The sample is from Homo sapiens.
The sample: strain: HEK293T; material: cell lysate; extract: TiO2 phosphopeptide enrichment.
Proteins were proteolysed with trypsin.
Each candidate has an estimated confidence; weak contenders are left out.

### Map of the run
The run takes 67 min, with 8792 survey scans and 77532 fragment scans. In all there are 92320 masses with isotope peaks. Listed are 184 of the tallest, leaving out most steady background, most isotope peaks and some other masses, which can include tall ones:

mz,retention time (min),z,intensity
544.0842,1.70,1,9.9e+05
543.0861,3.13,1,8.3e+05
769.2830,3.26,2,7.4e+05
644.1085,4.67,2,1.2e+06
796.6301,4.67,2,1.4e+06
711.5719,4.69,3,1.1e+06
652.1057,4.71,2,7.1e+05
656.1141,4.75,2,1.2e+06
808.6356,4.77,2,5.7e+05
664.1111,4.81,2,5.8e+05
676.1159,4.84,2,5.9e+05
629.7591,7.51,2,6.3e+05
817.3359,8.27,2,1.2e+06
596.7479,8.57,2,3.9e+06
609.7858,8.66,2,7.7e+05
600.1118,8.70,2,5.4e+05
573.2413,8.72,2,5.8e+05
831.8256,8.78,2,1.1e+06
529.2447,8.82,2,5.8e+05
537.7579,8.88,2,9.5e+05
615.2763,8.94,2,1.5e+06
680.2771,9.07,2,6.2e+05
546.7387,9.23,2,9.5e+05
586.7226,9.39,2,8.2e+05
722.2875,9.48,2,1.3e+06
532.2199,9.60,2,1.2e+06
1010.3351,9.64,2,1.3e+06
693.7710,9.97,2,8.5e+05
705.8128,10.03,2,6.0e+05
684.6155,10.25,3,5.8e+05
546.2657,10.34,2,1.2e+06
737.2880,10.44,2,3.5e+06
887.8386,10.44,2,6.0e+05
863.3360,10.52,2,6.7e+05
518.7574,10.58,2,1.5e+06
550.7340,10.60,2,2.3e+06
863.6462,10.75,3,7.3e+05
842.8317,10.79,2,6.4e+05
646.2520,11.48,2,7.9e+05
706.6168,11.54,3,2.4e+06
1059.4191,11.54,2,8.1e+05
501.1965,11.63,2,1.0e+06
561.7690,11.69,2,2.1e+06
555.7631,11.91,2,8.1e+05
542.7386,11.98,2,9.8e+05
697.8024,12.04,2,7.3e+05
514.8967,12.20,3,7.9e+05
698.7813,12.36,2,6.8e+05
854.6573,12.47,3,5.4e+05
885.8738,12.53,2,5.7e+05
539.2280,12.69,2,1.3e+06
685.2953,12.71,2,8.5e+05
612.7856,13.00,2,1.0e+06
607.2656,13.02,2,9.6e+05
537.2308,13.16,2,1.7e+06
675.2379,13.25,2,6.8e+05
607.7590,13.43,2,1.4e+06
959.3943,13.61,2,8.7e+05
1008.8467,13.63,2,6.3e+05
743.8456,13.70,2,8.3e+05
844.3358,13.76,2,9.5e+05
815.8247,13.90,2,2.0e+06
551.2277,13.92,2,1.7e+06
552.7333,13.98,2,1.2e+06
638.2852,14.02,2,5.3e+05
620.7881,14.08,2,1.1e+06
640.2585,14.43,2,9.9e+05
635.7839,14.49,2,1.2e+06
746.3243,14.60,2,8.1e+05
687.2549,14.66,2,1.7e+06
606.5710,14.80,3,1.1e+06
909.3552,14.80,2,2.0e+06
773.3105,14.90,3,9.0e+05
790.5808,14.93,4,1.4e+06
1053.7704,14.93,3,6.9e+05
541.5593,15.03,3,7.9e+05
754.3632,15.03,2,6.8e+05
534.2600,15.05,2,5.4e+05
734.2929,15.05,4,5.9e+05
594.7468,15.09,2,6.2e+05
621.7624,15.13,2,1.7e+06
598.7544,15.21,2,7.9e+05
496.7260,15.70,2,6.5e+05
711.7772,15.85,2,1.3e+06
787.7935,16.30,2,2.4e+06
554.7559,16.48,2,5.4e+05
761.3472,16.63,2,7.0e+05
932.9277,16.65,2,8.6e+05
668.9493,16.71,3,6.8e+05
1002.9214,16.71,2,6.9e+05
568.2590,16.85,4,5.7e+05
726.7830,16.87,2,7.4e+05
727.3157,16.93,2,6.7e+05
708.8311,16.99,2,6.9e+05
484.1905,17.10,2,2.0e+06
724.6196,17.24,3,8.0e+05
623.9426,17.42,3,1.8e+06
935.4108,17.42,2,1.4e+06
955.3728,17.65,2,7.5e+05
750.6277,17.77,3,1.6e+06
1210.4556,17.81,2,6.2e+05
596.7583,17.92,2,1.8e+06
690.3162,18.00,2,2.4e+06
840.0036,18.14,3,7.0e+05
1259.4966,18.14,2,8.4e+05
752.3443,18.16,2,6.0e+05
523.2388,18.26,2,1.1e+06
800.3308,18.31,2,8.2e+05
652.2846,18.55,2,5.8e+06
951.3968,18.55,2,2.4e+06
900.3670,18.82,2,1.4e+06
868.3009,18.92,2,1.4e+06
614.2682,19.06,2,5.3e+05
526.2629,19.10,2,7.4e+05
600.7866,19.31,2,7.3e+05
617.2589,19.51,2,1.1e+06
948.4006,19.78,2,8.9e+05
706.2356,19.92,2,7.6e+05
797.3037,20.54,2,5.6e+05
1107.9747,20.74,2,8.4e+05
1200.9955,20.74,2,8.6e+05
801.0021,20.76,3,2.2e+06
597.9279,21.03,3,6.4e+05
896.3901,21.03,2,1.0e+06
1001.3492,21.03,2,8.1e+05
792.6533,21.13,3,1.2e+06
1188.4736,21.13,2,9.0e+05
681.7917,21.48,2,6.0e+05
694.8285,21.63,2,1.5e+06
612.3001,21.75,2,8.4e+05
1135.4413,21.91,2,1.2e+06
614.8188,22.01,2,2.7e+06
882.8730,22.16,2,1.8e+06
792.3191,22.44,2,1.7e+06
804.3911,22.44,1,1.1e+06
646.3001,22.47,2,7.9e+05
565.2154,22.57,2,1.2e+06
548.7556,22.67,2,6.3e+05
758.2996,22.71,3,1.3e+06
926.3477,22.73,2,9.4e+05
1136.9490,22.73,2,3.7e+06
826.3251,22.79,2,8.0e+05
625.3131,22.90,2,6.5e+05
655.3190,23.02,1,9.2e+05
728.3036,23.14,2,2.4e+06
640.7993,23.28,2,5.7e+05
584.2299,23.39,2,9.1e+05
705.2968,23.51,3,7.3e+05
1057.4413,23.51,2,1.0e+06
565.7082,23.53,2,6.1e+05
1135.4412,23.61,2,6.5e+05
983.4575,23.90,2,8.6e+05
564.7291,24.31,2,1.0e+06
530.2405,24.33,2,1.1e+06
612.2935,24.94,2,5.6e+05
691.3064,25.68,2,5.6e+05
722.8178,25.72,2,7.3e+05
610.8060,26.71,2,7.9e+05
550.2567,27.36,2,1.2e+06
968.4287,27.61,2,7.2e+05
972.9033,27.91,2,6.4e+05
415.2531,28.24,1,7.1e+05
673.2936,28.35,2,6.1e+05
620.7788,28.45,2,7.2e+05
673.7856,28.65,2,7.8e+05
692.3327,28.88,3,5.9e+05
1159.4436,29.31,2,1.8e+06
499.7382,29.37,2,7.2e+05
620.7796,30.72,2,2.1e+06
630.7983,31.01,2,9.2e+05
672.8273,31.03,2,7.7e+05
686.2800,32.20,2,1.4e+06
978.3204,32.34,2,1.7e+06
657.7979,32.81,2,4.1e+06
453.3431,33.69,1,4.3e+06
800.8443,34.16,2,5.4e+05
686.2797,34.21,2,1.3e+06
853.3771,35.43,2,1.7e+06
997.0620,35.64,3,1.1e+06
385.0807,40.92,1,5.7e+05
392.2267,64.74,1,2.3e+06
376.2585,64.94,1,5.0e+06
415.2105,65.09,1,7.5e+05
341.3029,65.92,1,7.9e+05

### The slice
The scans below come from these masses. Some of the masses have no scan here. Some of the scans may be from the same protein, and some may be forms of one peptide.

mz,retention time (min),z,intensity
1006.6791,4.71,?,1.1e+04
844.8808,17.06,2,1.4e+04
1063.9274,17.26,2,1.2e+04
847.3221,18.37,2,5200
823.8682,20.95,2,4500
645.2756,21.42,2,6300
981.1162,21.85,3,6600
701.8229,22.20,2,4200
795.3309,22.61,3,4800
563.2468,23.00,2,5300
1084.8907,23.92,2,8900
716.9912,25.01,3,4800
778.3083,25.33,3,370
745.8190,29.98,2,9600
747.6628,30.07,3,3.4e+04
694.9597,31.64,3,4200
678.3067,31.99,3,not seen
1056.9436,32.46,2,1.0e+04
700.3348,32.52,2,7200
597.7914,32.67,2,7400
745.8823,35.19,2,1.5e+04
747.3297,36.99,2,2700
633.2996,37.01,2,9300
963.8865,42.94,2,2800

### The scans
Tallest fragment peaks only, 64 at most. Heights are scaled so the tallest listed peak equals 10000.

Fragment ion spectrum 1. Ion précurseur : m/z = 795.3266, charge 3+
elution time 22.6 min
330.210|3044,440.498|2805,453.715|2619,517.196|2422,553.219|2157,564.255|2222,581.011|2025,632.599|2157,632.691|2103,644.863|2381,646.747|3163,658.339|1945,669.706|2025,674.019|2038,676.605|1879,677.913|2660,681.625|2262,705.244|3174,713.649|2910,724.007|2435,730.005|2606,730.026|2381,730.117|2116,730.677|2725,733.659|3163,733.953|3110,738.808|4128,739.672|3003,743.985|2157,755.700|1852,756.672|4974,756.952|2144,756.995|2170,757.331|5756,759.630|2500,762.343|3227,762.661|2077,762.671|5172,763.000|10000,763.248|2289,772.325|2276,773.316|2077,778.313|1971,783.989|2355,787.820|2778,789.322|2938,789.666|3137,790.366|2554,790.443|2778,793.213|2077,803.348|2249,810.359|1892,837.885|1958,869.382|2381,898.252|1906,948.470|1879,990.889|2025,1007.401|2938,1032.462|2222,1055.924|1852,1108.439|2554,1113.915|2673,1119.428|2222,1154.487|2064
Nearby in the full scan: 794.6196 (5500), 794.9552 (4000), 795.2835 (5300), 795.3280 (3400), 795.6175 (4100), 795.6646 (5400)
Peptide candidates: {"APDSTLRS(+79.97)PSS(+79.97)PIHEEDEEK": "50%", "APDSTLRSPS(+79.97)S(+79.97)PIHEEDEEK": "10%", "APDSTLRS(+79.97)PS(+79.97)SPIHEEDEEK": "10%", "APDS(+79.97)TLRSPSS(+79.97)PIHEEDEEK": "5%", "none of these": "25%"}
The site of the modification is ambiguous.
Protein: E3 ubiquitin-protein ligase MGRN1 (MGRN1, O60291), if the peptide is right
Fragment matches (first sequence): {"y10 2+": 646.747, "y12 2+": 738.808, "parent-H3PO4 3+": 762.671, "parent-H3PO4 3+ 13C": 763.000, "y13-H3PO4 2+": 773.316, "y6": 778.313, "parent-H2O 3+": 789.322, "parent-NH3 3+": 789.666, "y16 2+": 1007.401, "y18 2+": 1108.439, "b19 2+": 1119.428}

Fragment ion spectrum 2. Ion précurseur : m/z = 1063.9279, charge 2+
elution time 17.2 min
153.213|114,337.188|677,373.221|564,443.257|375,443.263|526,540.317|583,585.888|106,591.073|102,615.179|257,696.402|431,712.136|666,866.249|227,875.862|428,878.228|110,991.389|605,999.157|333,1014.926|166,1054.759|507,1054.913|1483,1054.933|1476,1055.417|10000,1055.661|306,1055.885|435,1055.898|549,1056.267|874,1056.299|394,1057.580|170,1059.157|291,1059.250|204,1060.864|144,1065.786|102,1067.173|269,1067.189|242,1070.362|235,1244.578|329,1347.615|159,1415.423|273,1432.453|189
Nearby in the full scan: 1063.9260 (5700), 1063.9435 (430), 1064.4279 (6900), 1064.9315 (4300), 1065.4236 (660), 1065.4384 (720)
Peptide candidates: {"QGSEHTY(+79.97)ESC(+57.02)GDGVPAPQK": "40%", "QGS(+79.97)EHTYESC(+57.02)GDGVPAPQK": "5%", "QGSEHT(+79.97)YESC(+57.02)GDGVPAPQK": "5%", "none of these": "50%"}
The site of the modification is ambiguous.
Protein: Ubiquitin carboxyl-terminal hydrolase 36 (USP36, Q9P275), if the peptide is right
Fragment matches (first sequence): {"y4": 443.263, "y5": 540.317, "y7": 696.402, "y18-NH3 2+": 991.389, "parent-H3PO4 2+": 1014.926, "parent-H2O 2+": 1054.913, "parent-NH3 2+": 1055.417, "y12": 1244.578}

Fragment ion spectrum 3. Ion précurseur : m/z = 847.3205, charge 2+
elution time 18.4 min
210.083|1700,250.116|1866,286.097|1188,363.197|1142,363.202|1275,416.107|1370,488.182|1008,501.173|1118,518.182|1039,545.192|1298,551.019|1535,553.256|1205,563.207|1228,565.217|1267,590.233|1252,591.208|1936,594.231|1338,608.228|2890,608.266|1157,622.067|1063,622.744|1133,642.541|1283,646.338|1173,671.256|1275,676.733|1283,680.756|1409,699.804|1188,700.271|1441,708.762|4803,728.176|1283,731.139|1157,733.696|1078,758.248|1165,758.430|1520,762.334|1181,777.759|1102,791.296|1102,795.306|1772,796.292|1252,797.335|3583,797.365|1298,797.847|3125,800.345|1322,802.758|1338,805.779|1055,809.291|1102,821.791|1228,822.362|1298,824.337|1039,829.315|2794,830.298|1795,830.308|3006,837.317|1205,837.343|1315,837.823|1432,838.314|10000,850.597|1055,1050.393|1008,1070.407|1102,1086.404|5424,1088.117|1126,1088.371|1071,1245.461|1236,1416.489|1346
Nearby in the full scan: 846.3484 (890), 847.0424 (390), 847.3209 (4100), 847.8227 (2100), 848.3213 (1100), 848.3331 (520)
Peptide candidates: {"NYGDGTPY(+79.97)DHMTSR": "90%"}
Protein: Transcription factor 4 (TCF4, P15884)
Fragment matches: {"a2": 250.116, "y3": 363.197, "b6-NH3": 591.208, "y9 2+": 594.231, "b6": 608.228, "y10 2+": 622.744, "y11-H2O 2+": 671.256, "y12 2+": 708.762, "parent-H2O 2+": 838.314, "y8": 1086.404}

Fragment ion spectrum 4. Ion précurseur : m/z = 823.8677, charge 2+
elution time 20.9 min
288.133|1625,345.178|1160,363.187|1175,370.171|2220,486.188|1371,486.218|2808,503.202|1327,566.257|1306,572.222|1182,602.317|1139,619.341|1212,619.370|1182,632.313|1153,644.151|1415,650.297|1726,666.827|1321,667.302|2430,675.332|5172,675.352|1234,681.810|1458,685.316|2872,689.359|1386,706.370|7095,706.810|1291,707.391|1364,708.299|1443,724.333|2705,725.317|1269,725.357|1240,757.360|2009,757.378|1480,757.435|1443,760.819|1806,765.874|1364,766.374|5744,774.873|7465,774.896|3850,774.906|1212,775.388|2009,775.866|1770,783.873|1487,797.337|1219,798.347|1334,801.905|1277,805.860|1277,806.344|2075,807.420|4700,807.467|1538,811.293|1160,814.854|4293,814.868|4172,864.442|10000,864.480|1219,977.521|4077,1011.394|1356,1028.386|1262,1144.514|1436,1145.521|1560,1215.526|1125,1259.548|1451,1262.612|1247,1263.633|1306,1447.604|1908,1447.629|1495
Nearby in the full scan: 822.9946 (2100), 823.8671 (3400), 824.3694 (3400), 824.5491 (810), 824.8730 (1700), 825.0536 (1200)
Peptide candidates: {"AQSTDS(+79.97)LGTSGSLQSK": "98%"}
Protein: Rab GTPase-binding effector protein 1 (RABEP1, Q15276)
Fragment matches: {"y3-NH3": 345.178, "b4-H2O": 370.171, "b5-NH3": 486.188, "b5": 503.202, "b6-H3PO4": 572.222, "y6-NH3": 602.317, "y6": 619.341, "y14-H3PO4 2+": 675.332, "b7-H3PO4": 685.316, "y7": 706.370, "parent-H3PO4 2+": 774.873, "y8": 807.420, "parent-H2O 2+": 814.868, "y9": 864.442, "y10": 977.521, "b10": 1028.386, "y11": 1144.514, "y11 13C": 1145.521, "y12": 1259.548, "y13-H3PO4": 1262.612, "y14": 1447.629}

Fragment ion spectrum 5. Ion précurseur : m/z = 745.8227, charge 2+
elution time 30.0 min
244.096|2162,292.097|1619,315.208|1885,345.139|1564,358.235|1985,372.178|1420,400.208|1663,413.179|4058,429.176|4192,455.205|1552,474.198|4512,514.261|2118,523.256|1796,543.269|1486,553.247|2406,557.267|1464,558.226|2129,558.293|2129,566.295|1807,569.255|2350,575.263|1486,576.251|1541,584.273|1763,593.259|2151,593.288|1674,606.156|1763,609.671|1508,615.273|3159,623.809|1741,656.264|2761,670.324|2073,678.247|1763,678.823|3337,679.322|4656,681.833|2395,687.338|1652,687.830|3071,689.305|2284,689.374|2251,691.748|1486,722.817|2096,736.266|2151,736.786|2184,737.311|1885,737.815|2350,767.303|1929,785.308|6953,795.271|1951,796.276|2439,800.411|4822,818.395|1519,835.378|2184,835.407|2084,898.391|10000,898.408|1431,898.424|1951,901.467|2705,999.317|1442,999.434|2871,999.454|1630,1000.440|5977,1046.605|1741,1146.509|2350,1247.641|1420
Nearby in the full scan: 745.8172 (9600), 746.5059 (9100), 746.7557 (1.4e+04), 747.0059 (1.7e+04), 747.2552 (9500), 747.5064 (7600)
Peptide candidates: {"ENTFTIENES(+79.97)VK": "99%"}
Protein: Elongator complex protein 2 (ELP2, Q6IA86)
Fragment matches: {"b2": 244.096, "y3-H3PO4": 315.208, "b3": 345.139, "y3": 413.179, "b4-H2O": 474.198, "y5-H3PO4": 558.293, "b5": 593.259, "y10-H2O 2+": 615.273, "y5": 656.264, "y6-H3PO4": 687.338, "b6-NH3": 689.305, "parent-NH3 2+": 737.311, "parent-NH3 2+ 13C": 737.815, "y6-H2O": 767.303, "y6": 785.308, "y7-H3PO4": 800.411, "b7": 835.378, "y7": 898.391, "y8-H3PO4": 901.467, "y8": 999.434, "y9": 1146.509}

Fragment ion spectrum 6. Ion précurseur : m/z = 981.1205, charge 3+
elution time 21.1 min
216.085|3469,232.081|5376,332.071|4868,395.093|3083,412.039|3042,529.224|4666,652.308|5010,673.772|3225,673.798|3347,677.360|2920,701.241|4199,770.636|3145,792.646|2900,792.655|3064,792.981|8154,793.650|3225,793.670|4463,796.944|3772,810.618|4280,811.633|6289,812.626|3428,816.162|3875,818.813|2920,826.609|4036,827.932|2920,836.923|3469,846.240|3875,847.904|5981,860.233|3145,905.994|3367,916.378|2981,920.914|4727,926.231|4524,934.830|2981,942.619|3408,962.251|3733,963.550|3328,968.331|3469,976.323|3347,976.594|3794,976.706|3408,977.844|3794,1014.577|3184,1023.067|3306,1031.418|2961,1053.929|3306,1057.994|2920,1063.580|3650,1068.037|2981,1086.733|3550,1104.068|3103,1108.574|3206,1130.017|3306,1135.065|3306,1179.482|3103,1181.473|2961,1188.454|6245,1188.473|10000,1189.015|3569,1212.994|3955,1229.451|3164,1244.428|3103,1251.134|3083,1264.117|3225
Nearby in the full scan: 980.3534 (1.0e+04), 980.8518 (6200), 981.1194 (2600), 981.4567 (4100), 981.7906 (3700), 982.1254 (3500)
Peptide candidates: unknown

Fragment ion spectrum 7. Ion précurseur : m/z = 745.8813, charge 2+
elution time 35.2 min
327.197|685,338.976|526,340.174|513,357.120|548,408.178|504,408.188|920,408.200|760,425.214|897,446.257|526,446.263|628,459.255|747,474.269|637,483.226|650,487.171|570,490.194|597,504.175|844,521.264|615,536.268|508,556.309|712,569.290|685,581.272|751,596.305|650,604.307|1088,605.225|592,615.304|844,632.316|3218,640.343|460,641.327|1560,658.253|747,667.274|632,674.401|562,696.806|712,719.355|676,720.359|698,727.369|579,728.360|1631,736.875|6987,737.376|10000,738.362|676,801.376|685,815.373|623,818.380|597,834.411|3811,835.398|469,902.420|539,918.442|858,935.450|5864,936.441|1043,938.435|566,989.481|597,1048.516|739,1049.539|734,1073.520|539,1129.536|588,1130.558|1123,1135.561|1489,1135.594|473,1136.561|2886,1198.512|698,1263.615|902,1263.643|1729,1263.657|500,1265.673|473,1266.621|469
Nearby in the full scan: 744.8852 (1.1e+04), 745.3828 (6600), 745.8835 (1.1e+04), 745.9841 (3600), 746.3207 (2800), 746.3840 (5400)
Peptide candidates: {"QVQSLTC(+57.02)EVDALK": "99%"}
Protein: Vimentin (VIM, P08670)
Fragment matches: {"b4-H2O": 425.214, "y4": 446.263, "int. TC(+57.02)EV": 490.194, "int. C(+57.02)EVD": 504.175, "b5": 556.309, "y11 2+": 632.316, "parent-H2O 2+": 736.875, "parent-NH3 2+": 737.376, "y7": 834.411, "y8": 935.450, "y9": 1048.516, "y10": 1135.561, "y11": 1263.615}

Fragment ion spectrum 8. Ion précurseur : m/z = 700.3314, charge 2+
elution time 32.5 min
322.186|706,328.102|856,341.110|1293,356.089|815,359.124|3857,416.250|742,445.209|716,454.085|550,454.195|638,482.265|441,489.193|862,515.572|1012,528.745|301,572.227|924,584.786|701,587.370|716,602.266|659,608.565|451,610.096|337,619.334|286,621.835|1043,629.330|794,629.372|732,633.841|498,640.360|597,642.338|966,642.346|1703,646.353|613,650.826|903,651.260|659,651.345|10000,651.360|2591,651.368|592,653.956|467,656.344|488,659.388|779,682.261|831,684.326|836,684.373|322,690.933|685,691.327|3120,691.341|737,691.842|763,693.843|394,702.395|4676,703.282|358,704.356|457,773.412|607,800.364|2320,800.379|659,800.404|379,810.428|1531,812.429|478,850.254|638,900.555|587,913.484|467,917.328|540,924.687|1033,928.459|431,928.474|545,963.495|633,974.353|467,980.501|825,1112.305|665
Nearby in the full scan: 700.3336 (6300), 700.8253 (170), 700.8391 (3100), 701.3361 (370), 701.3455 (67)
Peptide candidates: {"ENDIKPLTS(+79.97)FR": "85%", "ENDIKPLT(+79.97)SFR": "15%"}
The site of the modification is ambiguous.
Protein: Delta(14)-sterol reductase LBR (LBR, Q14739)
Fragment matches (first sequence): {"y2": 322.186, "b3-H2O": 341.110, "b3": 359.124, "b4-H2O": 454.195, "y3": 489.193, "y4-H2O": 572.227, "parent-H3PO4 2+": 651.345, "parent-H2O 2+": 691.327, "y6-H3PO4": 702.395, "y6": 800.364, "b7": 810.428, "y7": 928.459, "b9-H3PO4": 980.501}

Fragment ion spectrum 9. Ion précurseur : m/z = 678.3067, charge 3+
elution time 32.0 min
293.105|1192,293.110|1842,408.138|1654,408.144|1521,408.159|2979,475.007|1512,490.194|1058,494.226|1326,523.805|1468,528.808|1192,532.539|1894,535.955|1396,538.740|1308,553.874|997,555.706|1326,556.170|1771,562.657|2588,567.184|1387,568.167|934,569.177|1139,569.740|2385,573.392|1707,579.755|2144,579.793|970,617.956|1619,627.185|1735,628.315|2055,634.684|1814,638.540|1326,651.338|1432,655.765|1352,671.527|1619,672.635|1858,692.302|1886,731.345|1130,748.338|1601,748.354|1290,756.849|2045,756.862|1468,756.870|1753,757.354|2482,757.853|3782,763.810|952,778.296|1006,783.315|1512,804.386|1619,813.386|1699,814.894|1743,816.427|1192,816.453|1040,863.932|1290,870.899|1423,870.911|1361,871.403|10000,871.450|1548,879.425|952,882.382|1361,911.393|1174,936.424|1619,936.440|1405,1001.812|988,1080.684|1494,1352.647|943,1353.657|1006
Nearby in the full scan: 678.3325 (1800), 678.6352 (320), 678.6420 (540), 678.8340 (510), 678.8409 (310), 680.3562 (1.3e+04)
Peptide candidates: {"YEDIC(+57.02)PSTHNMDVPNIK": "90%"}
Protein: Eukaryotic translation initiation factor 5A-1 (EIF5A, P63241) (or a close relative)
Fragment matches: {"b2": 293.110, "b3": 408.138, "y11 2+": 628.315, "parent-NH3 3+": 672.635, "y13-NH3 2+": 748.338, "y13 2+": 756.849, "y13 2+ 13C": 757.354, "y13 2+ 13C2": 757.853, "b6": 778.296, "y14-H2O 2+": 804.386, "y14 2+": 813.386, "y7": 816.427, "y15 2+": 870.911, "y12": 1352.647, "y12 13C": 1353.657}

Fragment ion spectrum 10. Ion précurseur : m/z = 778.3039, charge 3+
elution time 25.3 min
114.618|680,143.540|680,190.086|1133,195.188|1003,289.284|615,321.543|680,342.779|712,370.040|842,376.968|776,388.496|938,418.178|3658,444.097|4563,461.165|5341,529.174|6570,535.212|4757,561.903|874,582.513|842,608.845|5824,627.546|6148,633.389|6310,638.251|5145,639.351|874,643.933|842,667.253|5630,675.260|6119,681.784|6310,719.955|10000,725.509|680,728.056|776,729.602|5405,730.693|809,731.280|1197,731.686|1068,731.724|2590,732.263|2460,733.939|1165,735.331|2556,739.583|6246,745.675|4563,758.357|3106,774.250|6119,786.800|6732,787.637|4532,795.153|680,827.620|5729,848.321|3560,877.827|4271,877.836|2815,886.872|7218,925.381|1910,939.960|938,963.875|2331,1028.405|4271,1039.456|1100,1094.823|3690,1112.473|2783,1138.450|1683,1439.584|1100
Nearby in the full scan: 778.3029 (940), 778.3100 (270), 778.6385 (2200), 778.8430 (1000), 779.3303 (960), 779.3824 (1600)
Peptide candidates: {"YNEATGVC(+57.02)PDGDEC(+57.02)PY(+79.97)LHR": "90%"}
Protein: Putative E3 ubiquitin-protein ligase UNKL (UNKL, Q9H9P5)
Fragment matches: {"b4-NH3": 461.165, "b7": 735.331, "y14 2+": 877.836, "y6": 925.381, "y16 2+": 963.875, "y17 2+": 1028.405}

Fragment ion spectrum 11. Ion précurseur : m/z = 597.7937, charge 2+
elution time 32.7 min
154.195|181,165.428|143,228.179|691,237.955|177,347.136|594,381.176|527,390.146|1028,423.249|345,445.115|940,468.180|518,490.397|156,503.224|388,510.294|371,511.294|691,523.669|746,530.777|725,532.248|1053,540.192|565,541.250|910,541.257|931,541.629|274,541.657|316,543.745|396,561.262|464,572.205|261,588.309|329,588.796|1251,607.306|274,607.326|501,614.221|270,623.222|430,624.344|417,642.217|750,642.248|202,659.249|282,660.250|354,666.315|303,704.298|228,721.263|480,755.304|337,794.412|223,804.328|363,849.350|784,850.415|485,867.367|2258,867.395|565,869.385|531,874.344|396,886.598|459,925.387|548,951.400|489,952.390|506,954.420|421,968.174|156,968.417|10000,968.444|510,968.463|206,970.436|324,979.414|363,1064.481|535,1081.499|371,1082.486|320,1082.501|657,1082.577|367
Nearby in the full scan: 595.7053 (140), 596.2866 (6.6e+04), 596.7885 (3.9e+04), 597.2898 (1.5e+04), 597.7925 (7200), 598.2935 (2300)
Peptide candidates: {"LLTYNSLY(+79.97)K": "85%", "LLTY(+79.97)NSLYK": "15%"}
The site of the modification is ambiguous.
Protein: Helicase MOV-10 (MOV10, Q9HCE1)
Fragment matches (first sequence): {"y2": 390.146, "y3": 503.224, "y8-H2O 2+": 532.248, "y8 2+": 541.250, "b5-NH3": 588.309, "parent-H2O 2+": 588.796, "y5": 704.298, "y6-H2O": 849.350, "y6": 867.367, "y7-NH3": 951.400, "y7": 968.417, "y8-NH3": 1064.481, "y8": 1081.499}

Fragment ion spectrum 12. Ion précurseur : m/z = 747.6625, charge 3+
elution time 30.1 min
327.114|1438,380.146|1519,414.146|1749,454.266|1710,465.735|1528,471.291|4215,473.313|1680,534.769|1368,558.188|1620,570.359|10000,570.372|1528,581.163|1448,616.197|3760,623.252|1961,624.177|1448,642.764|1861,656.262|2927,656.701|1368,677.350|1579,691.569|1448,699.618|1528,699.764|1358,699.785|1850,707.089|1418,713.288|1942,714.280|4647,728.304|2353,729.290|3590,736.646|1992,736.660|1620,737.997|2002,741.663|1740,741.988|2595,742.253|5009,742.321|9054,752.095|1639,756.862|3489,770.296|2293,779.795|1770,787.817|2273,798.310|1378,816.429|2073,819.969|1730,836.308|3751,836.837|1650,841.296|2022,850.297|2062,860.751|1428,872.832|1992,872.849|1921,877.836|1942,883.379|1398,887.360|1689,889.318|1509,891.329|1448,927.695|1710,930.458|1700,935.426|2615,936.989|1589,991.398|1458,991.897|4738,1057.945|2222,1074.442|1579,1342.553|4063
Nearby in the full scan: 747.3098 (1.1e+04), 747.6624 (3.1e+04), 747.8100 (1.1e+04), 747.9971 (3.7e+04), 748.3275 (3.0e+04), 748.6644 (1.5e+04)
Relative to scan 9, this peptide measures about 208.07 Da heavier. Shared peaks include that scan's y7 and y13 2+. Moved by the same mass: scan 9's b3 to 616.197 (b4 here).
Peptide candidates: {"KY(+79.97)EDIC(+57.02)PSTHNMDVPNIK": "99%"}
Protein: Eukaryotic translation initiation factor 5A-1 (EIF5A, P63241) (or a close relative)
Fragment matches: {"y4-NH3": 454.266, "y8 2+": 465.735, "y4": 471.291, "y5": 570.359, "b4": 616.197, "b10 2+": 656.262, "b11 2+": 713.288, "b5": 729.290, "parent-H2O 3+": 741.663, "parent-NH3 3+": 741.988, "y13 2+": 756.862, "b12-NH3 2+": 770.296, "y7": 816.429, "b13 2+": 836.308, "b6": 889.318, "y8": 930.458, "y16 2+": 935.426, "b16 2+": 991.398}

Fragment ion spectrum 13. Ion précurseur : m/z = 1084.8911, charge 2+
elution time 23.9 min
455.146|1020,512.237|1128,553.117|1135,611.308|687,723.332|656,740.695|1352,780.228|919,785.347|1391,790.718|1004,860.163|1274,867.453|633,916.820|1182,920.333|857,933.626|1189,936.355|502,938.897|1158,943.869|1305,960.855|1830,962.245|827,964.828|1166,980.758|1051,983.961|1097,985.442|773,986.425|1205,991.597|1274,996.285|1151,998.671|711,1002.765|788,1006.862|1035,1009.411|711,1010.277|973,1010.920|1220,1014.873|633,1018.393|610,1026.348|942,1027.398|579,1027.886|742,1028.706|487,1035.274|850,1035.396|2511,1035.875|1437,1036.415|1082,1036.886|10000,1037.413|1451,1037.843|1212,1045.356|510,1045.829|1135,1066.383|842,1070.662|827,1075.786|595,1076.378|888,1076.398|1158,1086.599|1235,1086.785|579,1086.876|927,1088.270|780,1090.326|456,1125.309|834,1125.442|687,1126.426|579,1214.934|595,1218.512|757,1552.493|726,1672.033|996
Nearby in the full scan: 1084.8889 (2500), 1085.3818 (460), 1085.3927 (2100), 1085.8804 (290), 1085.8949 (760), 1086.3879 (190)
Peptide candidates: {"HSC(+57.02)S(+79.97)PMGDGDPEAMEESPR": "40%", "HSC(+57.02)SPMGDGDPEAMEES(+79.97)PR": "10%", "HS(+79.97)C(+57.02)SPMGDGDPEAMEESPR": "10%", "none of these": "40%"}
The site of the modification is ambiguous.
Protein: Ubiquitin carboxyl-terminal hydrolase 36 (USP36, Q9P275), if the peptide is right
Fragment matches (first sequence): {"b6": 780.228, "b10-H3PO4": 1026.348, "parent-NH3 2+": 1076.378, "b14": 1552.493}

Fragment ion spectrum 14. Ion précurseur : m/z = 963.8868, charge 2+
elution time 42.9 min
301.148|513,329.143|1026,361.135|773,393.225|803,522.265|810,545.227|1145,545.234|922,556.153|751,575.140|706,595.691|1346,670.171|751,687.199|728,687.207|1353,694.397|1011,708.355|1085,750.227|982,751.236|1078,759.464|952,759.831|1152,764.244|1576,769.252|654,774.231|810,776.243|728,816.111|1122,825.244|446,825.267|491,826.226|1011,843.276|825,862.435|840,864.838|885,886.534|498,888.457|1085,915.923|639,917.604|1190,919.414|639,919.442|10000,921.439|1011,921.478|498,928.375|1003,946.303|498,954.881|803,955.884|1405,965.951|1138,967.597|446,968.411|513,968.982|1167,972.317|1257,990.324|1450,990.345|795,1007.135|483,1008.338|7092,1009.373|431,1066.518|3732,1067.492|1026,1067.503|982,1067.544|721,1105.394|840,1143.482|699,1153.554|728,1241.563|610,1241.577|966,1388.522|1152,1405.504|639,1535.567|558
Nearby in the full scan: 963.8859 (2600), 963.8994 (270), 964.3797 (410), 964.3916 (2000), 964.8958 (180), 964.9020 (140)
Peptide candidates: {"AQEY(+79.97)DSSFPNWEFAR": "99%"}
Protein: Kinesin-like protein KIF2C (KIF2C, Q99661)
Fragment matches: {"a3": 301.148, "b3": 329.143, "y3": 393.225, "y4": 522.265, "int. EY(+79.97)DS": 575.140, "b5-NH3": 670.171, "b5": 687.199, "y5": 708.355, "b6": 774.231, "y7": 919.442, "y14 2+": 928.375, "parent-H2O 2+": 954.881, "b8-H2O": 990.324, "b8": 1008.338, "y8": 1066.518, "b9": 1105.394, "y9": 1153.554, "b11": 1405.504}

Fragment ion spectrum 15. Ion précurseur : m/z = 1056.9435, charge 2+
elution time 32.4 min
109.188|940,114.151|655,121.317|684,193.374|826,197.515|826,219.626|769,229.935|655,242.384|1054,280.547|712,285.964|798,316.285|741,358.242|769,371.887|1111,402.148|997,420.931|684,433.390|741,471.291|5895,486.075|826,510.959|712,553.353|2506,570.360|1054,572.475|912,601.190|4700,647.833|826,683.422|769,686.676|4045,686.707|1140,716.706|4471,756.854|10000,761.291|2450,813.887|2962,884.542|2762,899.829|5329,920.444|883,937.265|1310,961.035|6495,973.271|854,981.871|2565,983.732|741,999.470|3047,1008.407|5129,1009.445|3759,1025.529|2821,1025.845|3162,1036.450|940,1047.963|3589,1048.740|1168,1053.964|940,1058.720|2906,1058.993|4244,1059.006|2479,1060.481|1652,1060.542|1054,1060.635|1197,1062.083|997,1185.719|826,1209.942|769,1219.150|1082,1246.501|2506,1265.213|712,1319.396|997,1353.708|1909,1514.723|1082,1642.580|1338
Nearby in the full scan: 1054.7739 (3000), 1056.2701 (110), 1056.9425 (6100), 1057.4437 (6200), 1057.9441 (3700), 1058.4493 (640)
Peptide candidates: {"Y(+79.97)EDIC(+57.02)PSTHNMDVPNIK": "35%", "YEDIC(+57.02)PS(+79.97)THNMDVPNIK": "10%", "YEDIC(+57.02)PST(+79.97)HNMDVPNIK": "10%", "none of these": "45%"}
The site of the modification is ambiguous.
Protein: Eukaryotic translation initiation factor 5A-1 (EIF5A, P63241) (or a close relative), if the peptide is right
Fragment matches (first sequence): {"y4": 471.291, "y5": 570.360, "b4": 601.190, "y13 2+": 756.854, "b13": 1642.580}

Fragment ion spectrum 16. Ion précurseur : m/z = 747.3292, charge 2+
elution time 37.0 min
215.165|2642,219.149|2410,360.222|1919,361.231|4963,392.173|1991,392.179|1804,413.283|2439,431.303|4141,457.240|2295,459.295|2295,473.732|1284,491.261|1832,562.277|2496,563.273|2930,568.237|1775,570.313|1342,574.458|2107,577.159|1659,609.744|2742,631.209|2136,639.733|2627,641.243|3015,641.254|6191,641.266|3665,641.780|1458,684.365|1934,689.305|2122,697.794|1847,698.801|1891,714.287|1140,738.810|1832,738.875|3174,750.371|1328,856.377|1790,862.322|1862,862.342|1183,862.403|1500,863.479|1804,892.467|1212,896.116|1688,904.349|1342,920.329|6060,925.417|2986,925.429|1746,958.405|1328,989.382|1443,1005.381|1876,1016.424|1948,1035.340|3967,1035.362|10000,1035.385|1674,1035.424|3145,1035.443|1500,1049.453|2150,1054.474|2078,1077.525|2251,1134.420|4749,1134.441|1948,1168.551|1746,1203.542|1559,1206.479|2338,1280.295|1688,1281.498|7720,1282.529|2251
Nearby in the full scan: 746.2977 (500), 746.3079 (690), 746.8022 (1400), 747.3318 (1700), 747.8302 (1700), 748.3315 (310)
Peptide candidates: {"VIFVDDY(+79.97)AVGC(+57.02)R": "99%"}
Protein: Dual E2 ubiquitin-conjugating enzyme/E3 ubiquitin-protein ligase BIRC6 (BIRC6, Q9NR09)
Fragment matches: {"b3": 360.222, "y3": 392.173, "a4": 431.303, "b4": 459.295, "y5": 562.277, "y10 2+": 641.254, "y11 2+": 697.794, "parent-NH3 2+": 738.810, "y7": 920.329, "y8": 1035.362, "y9": 1134.420, "y10": 1281.498}

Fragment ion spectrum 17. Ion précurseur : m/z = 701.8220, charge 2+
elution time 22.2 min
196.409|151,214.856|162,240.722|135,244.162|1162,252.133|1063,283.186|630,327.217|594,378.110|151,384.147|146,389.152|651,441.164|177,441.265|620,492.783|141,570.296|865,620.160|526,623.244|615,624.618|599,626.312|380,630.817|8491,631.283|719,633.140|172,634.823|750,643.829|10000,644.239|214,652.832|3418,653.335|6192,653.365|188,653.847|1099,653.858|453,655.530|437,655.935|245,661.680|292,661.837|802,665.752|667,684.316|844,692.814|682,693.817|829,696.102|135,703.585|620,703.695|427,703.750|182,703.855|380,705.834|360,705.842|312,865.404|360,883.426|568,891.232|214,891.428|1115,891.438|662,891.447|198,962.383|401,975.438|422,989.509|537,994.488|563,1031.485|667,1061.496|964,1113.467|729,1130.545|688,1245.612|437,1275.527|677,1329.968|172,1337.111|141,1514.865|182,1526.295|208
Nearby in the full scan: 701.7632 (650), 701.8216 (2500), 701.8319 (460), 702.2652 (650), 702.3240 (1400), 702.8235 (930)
Peptide candidates: {"RGLNSSFETS(+79.97)PK": "65%", "RGLNSSFET(+79.97)SPK": "20%"}
The site of the modification is ambiguous.
Protein: Serine/threonine-protein kinase VRK3 (VRK3, Q8IV63)
Fragment matches (first sequence): {"y2": 244.162, "b3": 327.217, "b4": 441.265, "y5-H2O": 623.244, "parent-H3PO4 2+": 652.832, "parent-H2O 2+": 692.814, "b8": 891.428, "y8": 962.383, "b9-NH3": 975.438, "b10-H3PO4": 1061.496}

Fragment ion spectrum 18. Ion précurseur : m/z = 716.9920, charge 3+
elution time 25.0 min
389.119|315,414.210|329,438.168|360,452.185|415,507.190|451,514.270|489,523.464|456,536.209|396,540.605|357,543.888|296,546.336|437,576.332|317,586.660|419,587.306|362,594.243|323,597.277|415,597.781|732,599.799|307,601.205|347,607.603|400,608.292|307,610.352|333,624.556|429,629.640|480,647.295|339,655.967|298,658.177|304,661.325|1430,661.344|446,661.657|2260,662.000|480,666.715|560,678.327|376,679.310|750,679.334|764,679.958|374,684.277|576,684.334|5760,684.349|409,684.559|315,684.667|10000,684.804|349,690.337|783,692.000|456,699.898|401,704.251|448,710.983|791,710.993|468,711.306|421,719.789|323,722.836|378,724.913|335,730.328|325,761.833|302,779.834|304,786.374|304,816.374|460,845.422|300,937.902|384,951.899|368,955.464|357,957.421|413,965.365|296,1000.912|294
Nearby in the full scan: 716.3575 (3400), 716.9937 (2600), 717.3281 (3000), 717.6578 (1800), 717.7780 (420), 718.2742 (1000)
Peptide candidates: {"S(+79.97)PPRPSPGSLHYSDEDVTK": "80%", "SPPRPS(+79.97)PGSLHYSDEDVTK": "5%", "none of these": "15%"}
The site of the modification is ambiguous.
Protein: Protein sidekick-2 (SDK2, Q58EX2)
Fragment matches (first sequence): {"int. LHY": 414.210, "b11 2+": 597.277, "y11 2+": 647.295, "y18 3+": 661.325, "y18 3+ 13C": 661.657, "b6-H2O": 684.277, "parent-H3PO4 3+": 684.334, "parent-H3PO4 3+ 13C": 684.667, "parent-H2O 3+": 710.983, "parent-NH3 3+": 711.306, "b14 2+": 779.834, "y15 2+": 816.374, "b9-H3PO4": 845.422}

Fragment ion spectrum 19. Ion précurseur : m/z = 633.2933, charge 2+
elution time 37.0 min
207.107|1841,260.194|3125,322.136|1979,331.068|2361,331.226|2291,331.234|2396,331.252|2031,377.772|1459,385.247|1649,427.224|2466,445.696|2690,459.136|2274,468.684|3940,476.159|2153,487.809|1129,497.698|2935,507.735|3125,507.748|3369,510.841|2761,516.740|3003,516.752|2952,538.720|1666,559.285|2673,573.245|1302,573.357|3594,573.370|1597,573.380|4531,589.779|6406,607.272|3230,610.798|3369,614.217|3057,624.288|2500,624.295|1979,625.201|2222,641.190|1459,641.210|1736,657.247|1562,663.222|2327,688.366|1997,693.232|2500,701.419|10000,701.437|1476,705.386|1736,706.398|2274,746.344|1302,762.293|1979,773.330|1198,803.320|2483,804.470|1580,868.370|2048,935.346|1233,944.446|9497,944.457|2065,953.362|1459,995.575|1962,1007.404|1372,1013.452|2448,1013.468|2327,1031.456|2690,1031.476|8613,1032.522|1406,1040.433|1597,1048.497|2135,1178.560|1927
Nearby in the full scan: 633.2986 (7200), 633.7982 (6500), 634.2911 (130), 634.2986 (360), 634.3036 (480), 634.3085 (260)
Peptide candidates: {"SFSY(+79.97)QLEALK": "99%"}
Protein: Ubiquitin carboxyl-terminal hydrolase 36 (USP36, Q9P275)
Fragment matches: {"y2": 260.194, "b3": 322.136, "y3": 331.234, "y8-NH3 2+": 507.735, "y5": 573.357, "y9 2+": 589.779, "int. Y(+79.97)QLE": 614.217, "parent-H2O 2+": 624.288, "b5": 693.232, "y6": 701.419, "b7": 935.346, "y7": 944.446, "y8-H2O": 1013.468, "y8": 1031.476, "y9": 1178.560}

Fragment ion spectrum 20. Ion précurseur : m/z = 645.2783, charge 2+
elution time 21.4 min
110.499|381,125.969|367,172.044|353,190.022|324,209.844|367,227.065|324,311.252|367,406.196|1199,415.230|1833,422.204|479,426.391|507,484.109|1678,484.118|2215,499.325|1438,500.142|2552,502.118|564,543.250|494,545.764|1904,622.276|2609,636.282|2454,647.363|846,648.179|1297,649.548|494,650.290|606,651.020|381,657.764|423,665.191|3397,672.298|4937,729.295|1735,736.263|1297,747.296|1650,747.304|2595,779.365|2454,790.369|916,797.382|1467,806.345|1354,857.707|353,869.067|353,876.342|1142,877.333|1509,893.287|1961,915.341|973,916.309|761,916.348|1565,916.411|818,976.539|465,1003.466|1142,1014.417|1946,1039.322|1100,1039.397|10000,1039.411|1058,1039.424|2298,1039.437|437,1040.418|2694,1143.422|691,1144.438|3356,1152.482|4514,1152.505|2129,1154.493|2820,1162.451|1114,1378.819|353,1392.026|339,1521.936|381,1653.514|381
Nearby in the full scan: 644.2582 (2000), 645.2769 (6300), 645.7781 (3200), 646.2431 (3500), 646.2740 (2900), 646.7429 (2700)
Peptide candidates: {"HLYEEY(+79.97)VEK": "99%"}
Protein: Bromodomain-containing protein 7 (BRD7, Q9NPI1)
Fragment matches: {"int. LYE": 406.196, "int. EEY(+79.97)-H2O": 484.109, "int. EEY(+79.97)": 502.118, "b4": 543.250, "parent-H2O 2+": 636.282, "b5": 672.298, "y5-H2O": 729.295, "y5": 747.296, "y6": 876.342, "b6": 915.341, "b7": 1014.417, "y7": 1039.397, "b8": 1143.422, "y8": 1152.482}

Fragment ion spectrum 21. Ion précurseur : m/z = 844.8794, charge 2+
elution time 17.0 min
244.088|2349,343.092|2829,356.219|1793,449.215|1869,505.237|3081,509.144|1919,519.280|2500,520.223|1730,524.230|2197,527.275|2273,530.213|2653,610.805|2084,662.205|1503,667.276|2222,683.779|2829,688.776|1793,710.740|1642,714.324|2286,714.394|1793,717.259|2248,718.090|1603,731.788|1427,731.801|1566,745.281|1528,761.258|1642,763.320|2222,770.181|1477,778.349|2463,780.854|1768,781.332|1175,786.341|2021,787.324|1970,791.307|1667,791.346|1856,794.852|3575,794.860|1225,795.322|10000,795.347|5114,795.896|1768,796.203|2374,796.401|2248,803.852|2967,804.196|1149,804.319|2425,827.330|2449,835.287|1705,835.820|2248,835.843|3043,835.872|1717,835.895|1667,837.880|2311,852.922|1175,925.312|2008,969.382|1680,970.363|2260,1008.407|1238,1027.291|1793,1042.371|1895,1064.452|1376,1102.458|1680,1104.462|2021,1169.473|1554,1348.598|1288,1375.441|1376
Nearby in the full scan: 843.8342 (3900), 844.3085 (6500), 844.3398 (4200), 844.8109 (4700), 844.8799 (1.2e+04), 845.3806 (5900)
Peptide candidates: {"LIEDNEY(+79.97)TAREGAK": "50%", "LIEDNEYT(+79.97)AREGAK": "40%"}
The site of the modification is ambiguous.
Protein: Tyrosine-protein kinase Lck (LCK, P06239)
Fragment matches (first sequence): {"b3": 356.219, "y11 2+": 667.276, "b6": 714.324, "y7-H2O": 714.394, "y12 2+": 731.801, "b13-NH3 2+": 763.320, "parent-H3PO4 2+": 795.896, "parent-H3PO4 2+ 13C": 796.401, "parent-H2O 2+": 835.872, "y9": 1104.462}

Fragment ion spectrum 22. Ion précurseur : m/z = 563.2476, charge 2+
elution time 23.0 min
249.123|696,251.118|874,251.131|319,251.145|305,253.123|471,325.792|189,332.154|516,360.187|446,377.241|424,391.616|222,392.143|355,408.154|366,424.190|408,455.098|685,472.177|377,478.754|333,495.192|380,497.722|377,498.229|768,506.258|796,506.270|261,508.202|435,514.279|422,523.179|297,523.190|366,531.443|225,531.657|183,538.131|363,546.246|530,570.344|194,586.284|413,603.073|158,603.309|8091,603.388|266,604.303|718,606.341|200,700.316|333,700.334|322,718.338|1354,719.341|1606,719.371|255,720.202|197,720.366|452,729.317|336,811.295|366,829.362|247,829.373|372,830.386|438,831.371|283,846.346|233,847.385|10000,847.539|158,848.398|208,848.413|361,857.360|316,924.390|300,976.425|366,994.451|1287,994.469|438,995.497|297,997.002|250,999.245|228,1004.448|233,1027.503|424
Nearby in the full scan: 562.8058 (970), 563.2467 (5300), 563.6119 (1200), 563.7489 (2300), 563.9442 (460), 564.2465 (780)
Peptide candidates: {"MFEDPETTR": "99%"}
Protein: Eukaryotic translation initiation factor 3 subunit E (EIF3E, P60228)
Fragment matches: {"a2": 251.118, "y3-NH3": 360.187, "int. FED": 392.143, "b3": 408.154, "y7 2+": 424.190, "a4": 495.192, "y8 2+": 497.722, "y4": 506.258, "b4": 523.190, "y5-NH3": 586.284, "y5": 603.309, "y6-H2O": 700.334, "y6": 718.338, "y7-H2O": 829.373, "y7": 847.385, "y8-H2O": 976.425, "y8": 994.451}

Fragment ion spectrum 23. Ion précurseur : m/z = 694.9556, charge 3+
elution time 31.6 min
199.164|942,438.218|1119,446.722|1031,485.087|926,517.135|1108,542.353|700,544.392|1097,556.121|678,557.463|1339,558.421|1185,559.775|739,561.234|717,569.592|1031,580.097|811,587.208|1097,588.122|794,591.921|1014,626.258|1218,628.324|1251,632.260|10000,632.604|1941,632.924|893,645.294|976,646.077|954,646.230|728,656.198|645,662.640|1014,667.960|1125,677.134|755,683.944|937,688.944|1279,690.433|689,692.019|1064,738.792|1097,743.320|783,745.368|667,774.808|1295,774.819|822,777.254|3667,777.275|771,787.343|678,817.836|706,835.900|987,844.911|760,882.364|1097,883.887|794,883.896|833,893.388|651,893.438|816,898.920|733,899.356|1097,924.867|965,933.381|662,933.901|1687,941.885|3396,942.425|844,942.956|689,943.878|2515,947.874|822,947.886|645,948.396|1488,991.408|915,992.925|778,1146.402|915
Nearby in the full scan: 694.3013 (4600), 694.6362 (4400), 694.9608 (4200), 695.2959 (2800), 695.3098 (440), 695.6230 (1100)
Peptide candidates: {"STPYSAY(+79.97)DPETYTGHWK": "85%", "none of these": "15%"}
Protein: tRNA (uracil-5-)-methyltransferase homolog A (TRMT2A, Q8IZ69)
Fragment matches: {"y7 2+": 446.722, "y9 2+": 559.775, "y5": 628.324, "parent-H2O 3+": 688.944, "y11 2+": 738.792, "y13 2+": 817.836, "y14 2+": 899.356, "y15 2+": 947.886}

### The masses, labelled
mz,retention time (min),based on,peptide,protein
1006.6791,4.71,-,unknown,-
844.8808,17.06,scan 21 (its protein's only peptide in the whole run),LIEDNEY(+79.97)TAREGAK (site uncertain),LCK (rests on one peptide)
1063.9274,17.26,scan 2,QGSEHTY(+79.97)ESC(+57.02)GDGVPAPQK (only a guess),"USP36, if the peptide is right"
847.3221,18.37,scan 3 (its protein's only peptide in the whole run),NYGDGTPY(+79.97)DHMTSR,TCF4 (rests on one peptide)
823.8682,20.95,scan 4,AQSTDS(+79.97)LGTSGSLQSK,RABEP1
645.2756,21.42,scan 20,HLYEEY(+79.97)VEK,BRD7
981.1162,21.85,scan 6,unknown,-
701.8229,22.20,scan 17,RGLNSSFETS(+79.97)PK (site uncertain),VRK3
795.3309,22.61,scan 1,APDSTLRS(+79.97)PSS(+79.97)PIHEEDEEK (uncertain),"MGRN1, if the peptide is right"
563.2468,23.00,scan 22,MFEDPETTR,EIF3E
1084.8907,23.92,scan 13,HSC(+57.02)S(+79.97)PMGDGDPEAMEESPR (only a guess),"USP36, if the peptide is right"
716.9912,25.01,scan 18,S(+79.97)PPRPSPGSLHYSDEDVTK (site uncertain),SDK2
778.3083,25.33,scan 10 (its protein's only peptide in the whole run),YNEATGVC(+57.02)PDGDEC(+57.02)PY(+79.97)LHR,UNKL (rests on one peptide)
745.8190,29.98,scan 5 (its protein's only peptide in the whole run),ENTFTIENES(+79.97)VK,ELP2 (rests on one peptide)
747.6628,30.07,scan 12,KY(+79.97)EDIC(+57.02)PSTHNMDVPNIK,EIF5A (or a close relative)
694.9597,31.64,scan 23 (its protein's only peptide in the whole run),STPYSAY(+79.97)DPETYTGHWK,TRMT2A (rests on one peptide)
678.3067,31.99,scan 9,YEDIC(+57.02)PSTHNMDVPNIK,EIF5A (or a close relative)
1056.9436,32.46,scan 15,Y(+79.97)EDIC(+57.02)PSTHNMDVPNIK (only a guess),"EIF5A (or a close relative), if the peptide is right"
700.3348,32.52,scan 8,ENDIKPLTS(+79.97)FR (site uncertain),LBR
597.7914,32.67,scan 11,LLTYNSLY(+79.97)K (site uncertain),MOV10
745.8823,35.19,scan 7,QVQSLTC(+57.02)EVDALK,VIM
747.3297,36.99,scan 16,VIFVDDY(+79.97)AVGC(+57.02)R,BIRC6
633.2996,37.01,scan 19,SFSY(+79.97)QLEALK,USP36
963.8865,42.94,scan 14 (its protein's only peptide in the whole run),AQEY(+79.97)DSSFPNWEFAR,KIF2C (rests on one peptide)

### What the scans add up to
- Scans 9 and 12: 2 peptides of Eukaryotic translation initiation factor 5A-1 (EIF5A, P63241). These scans cover residues 68-85 of its 154 residues. Each could also come from a close relative. Scan 15 may belong here too.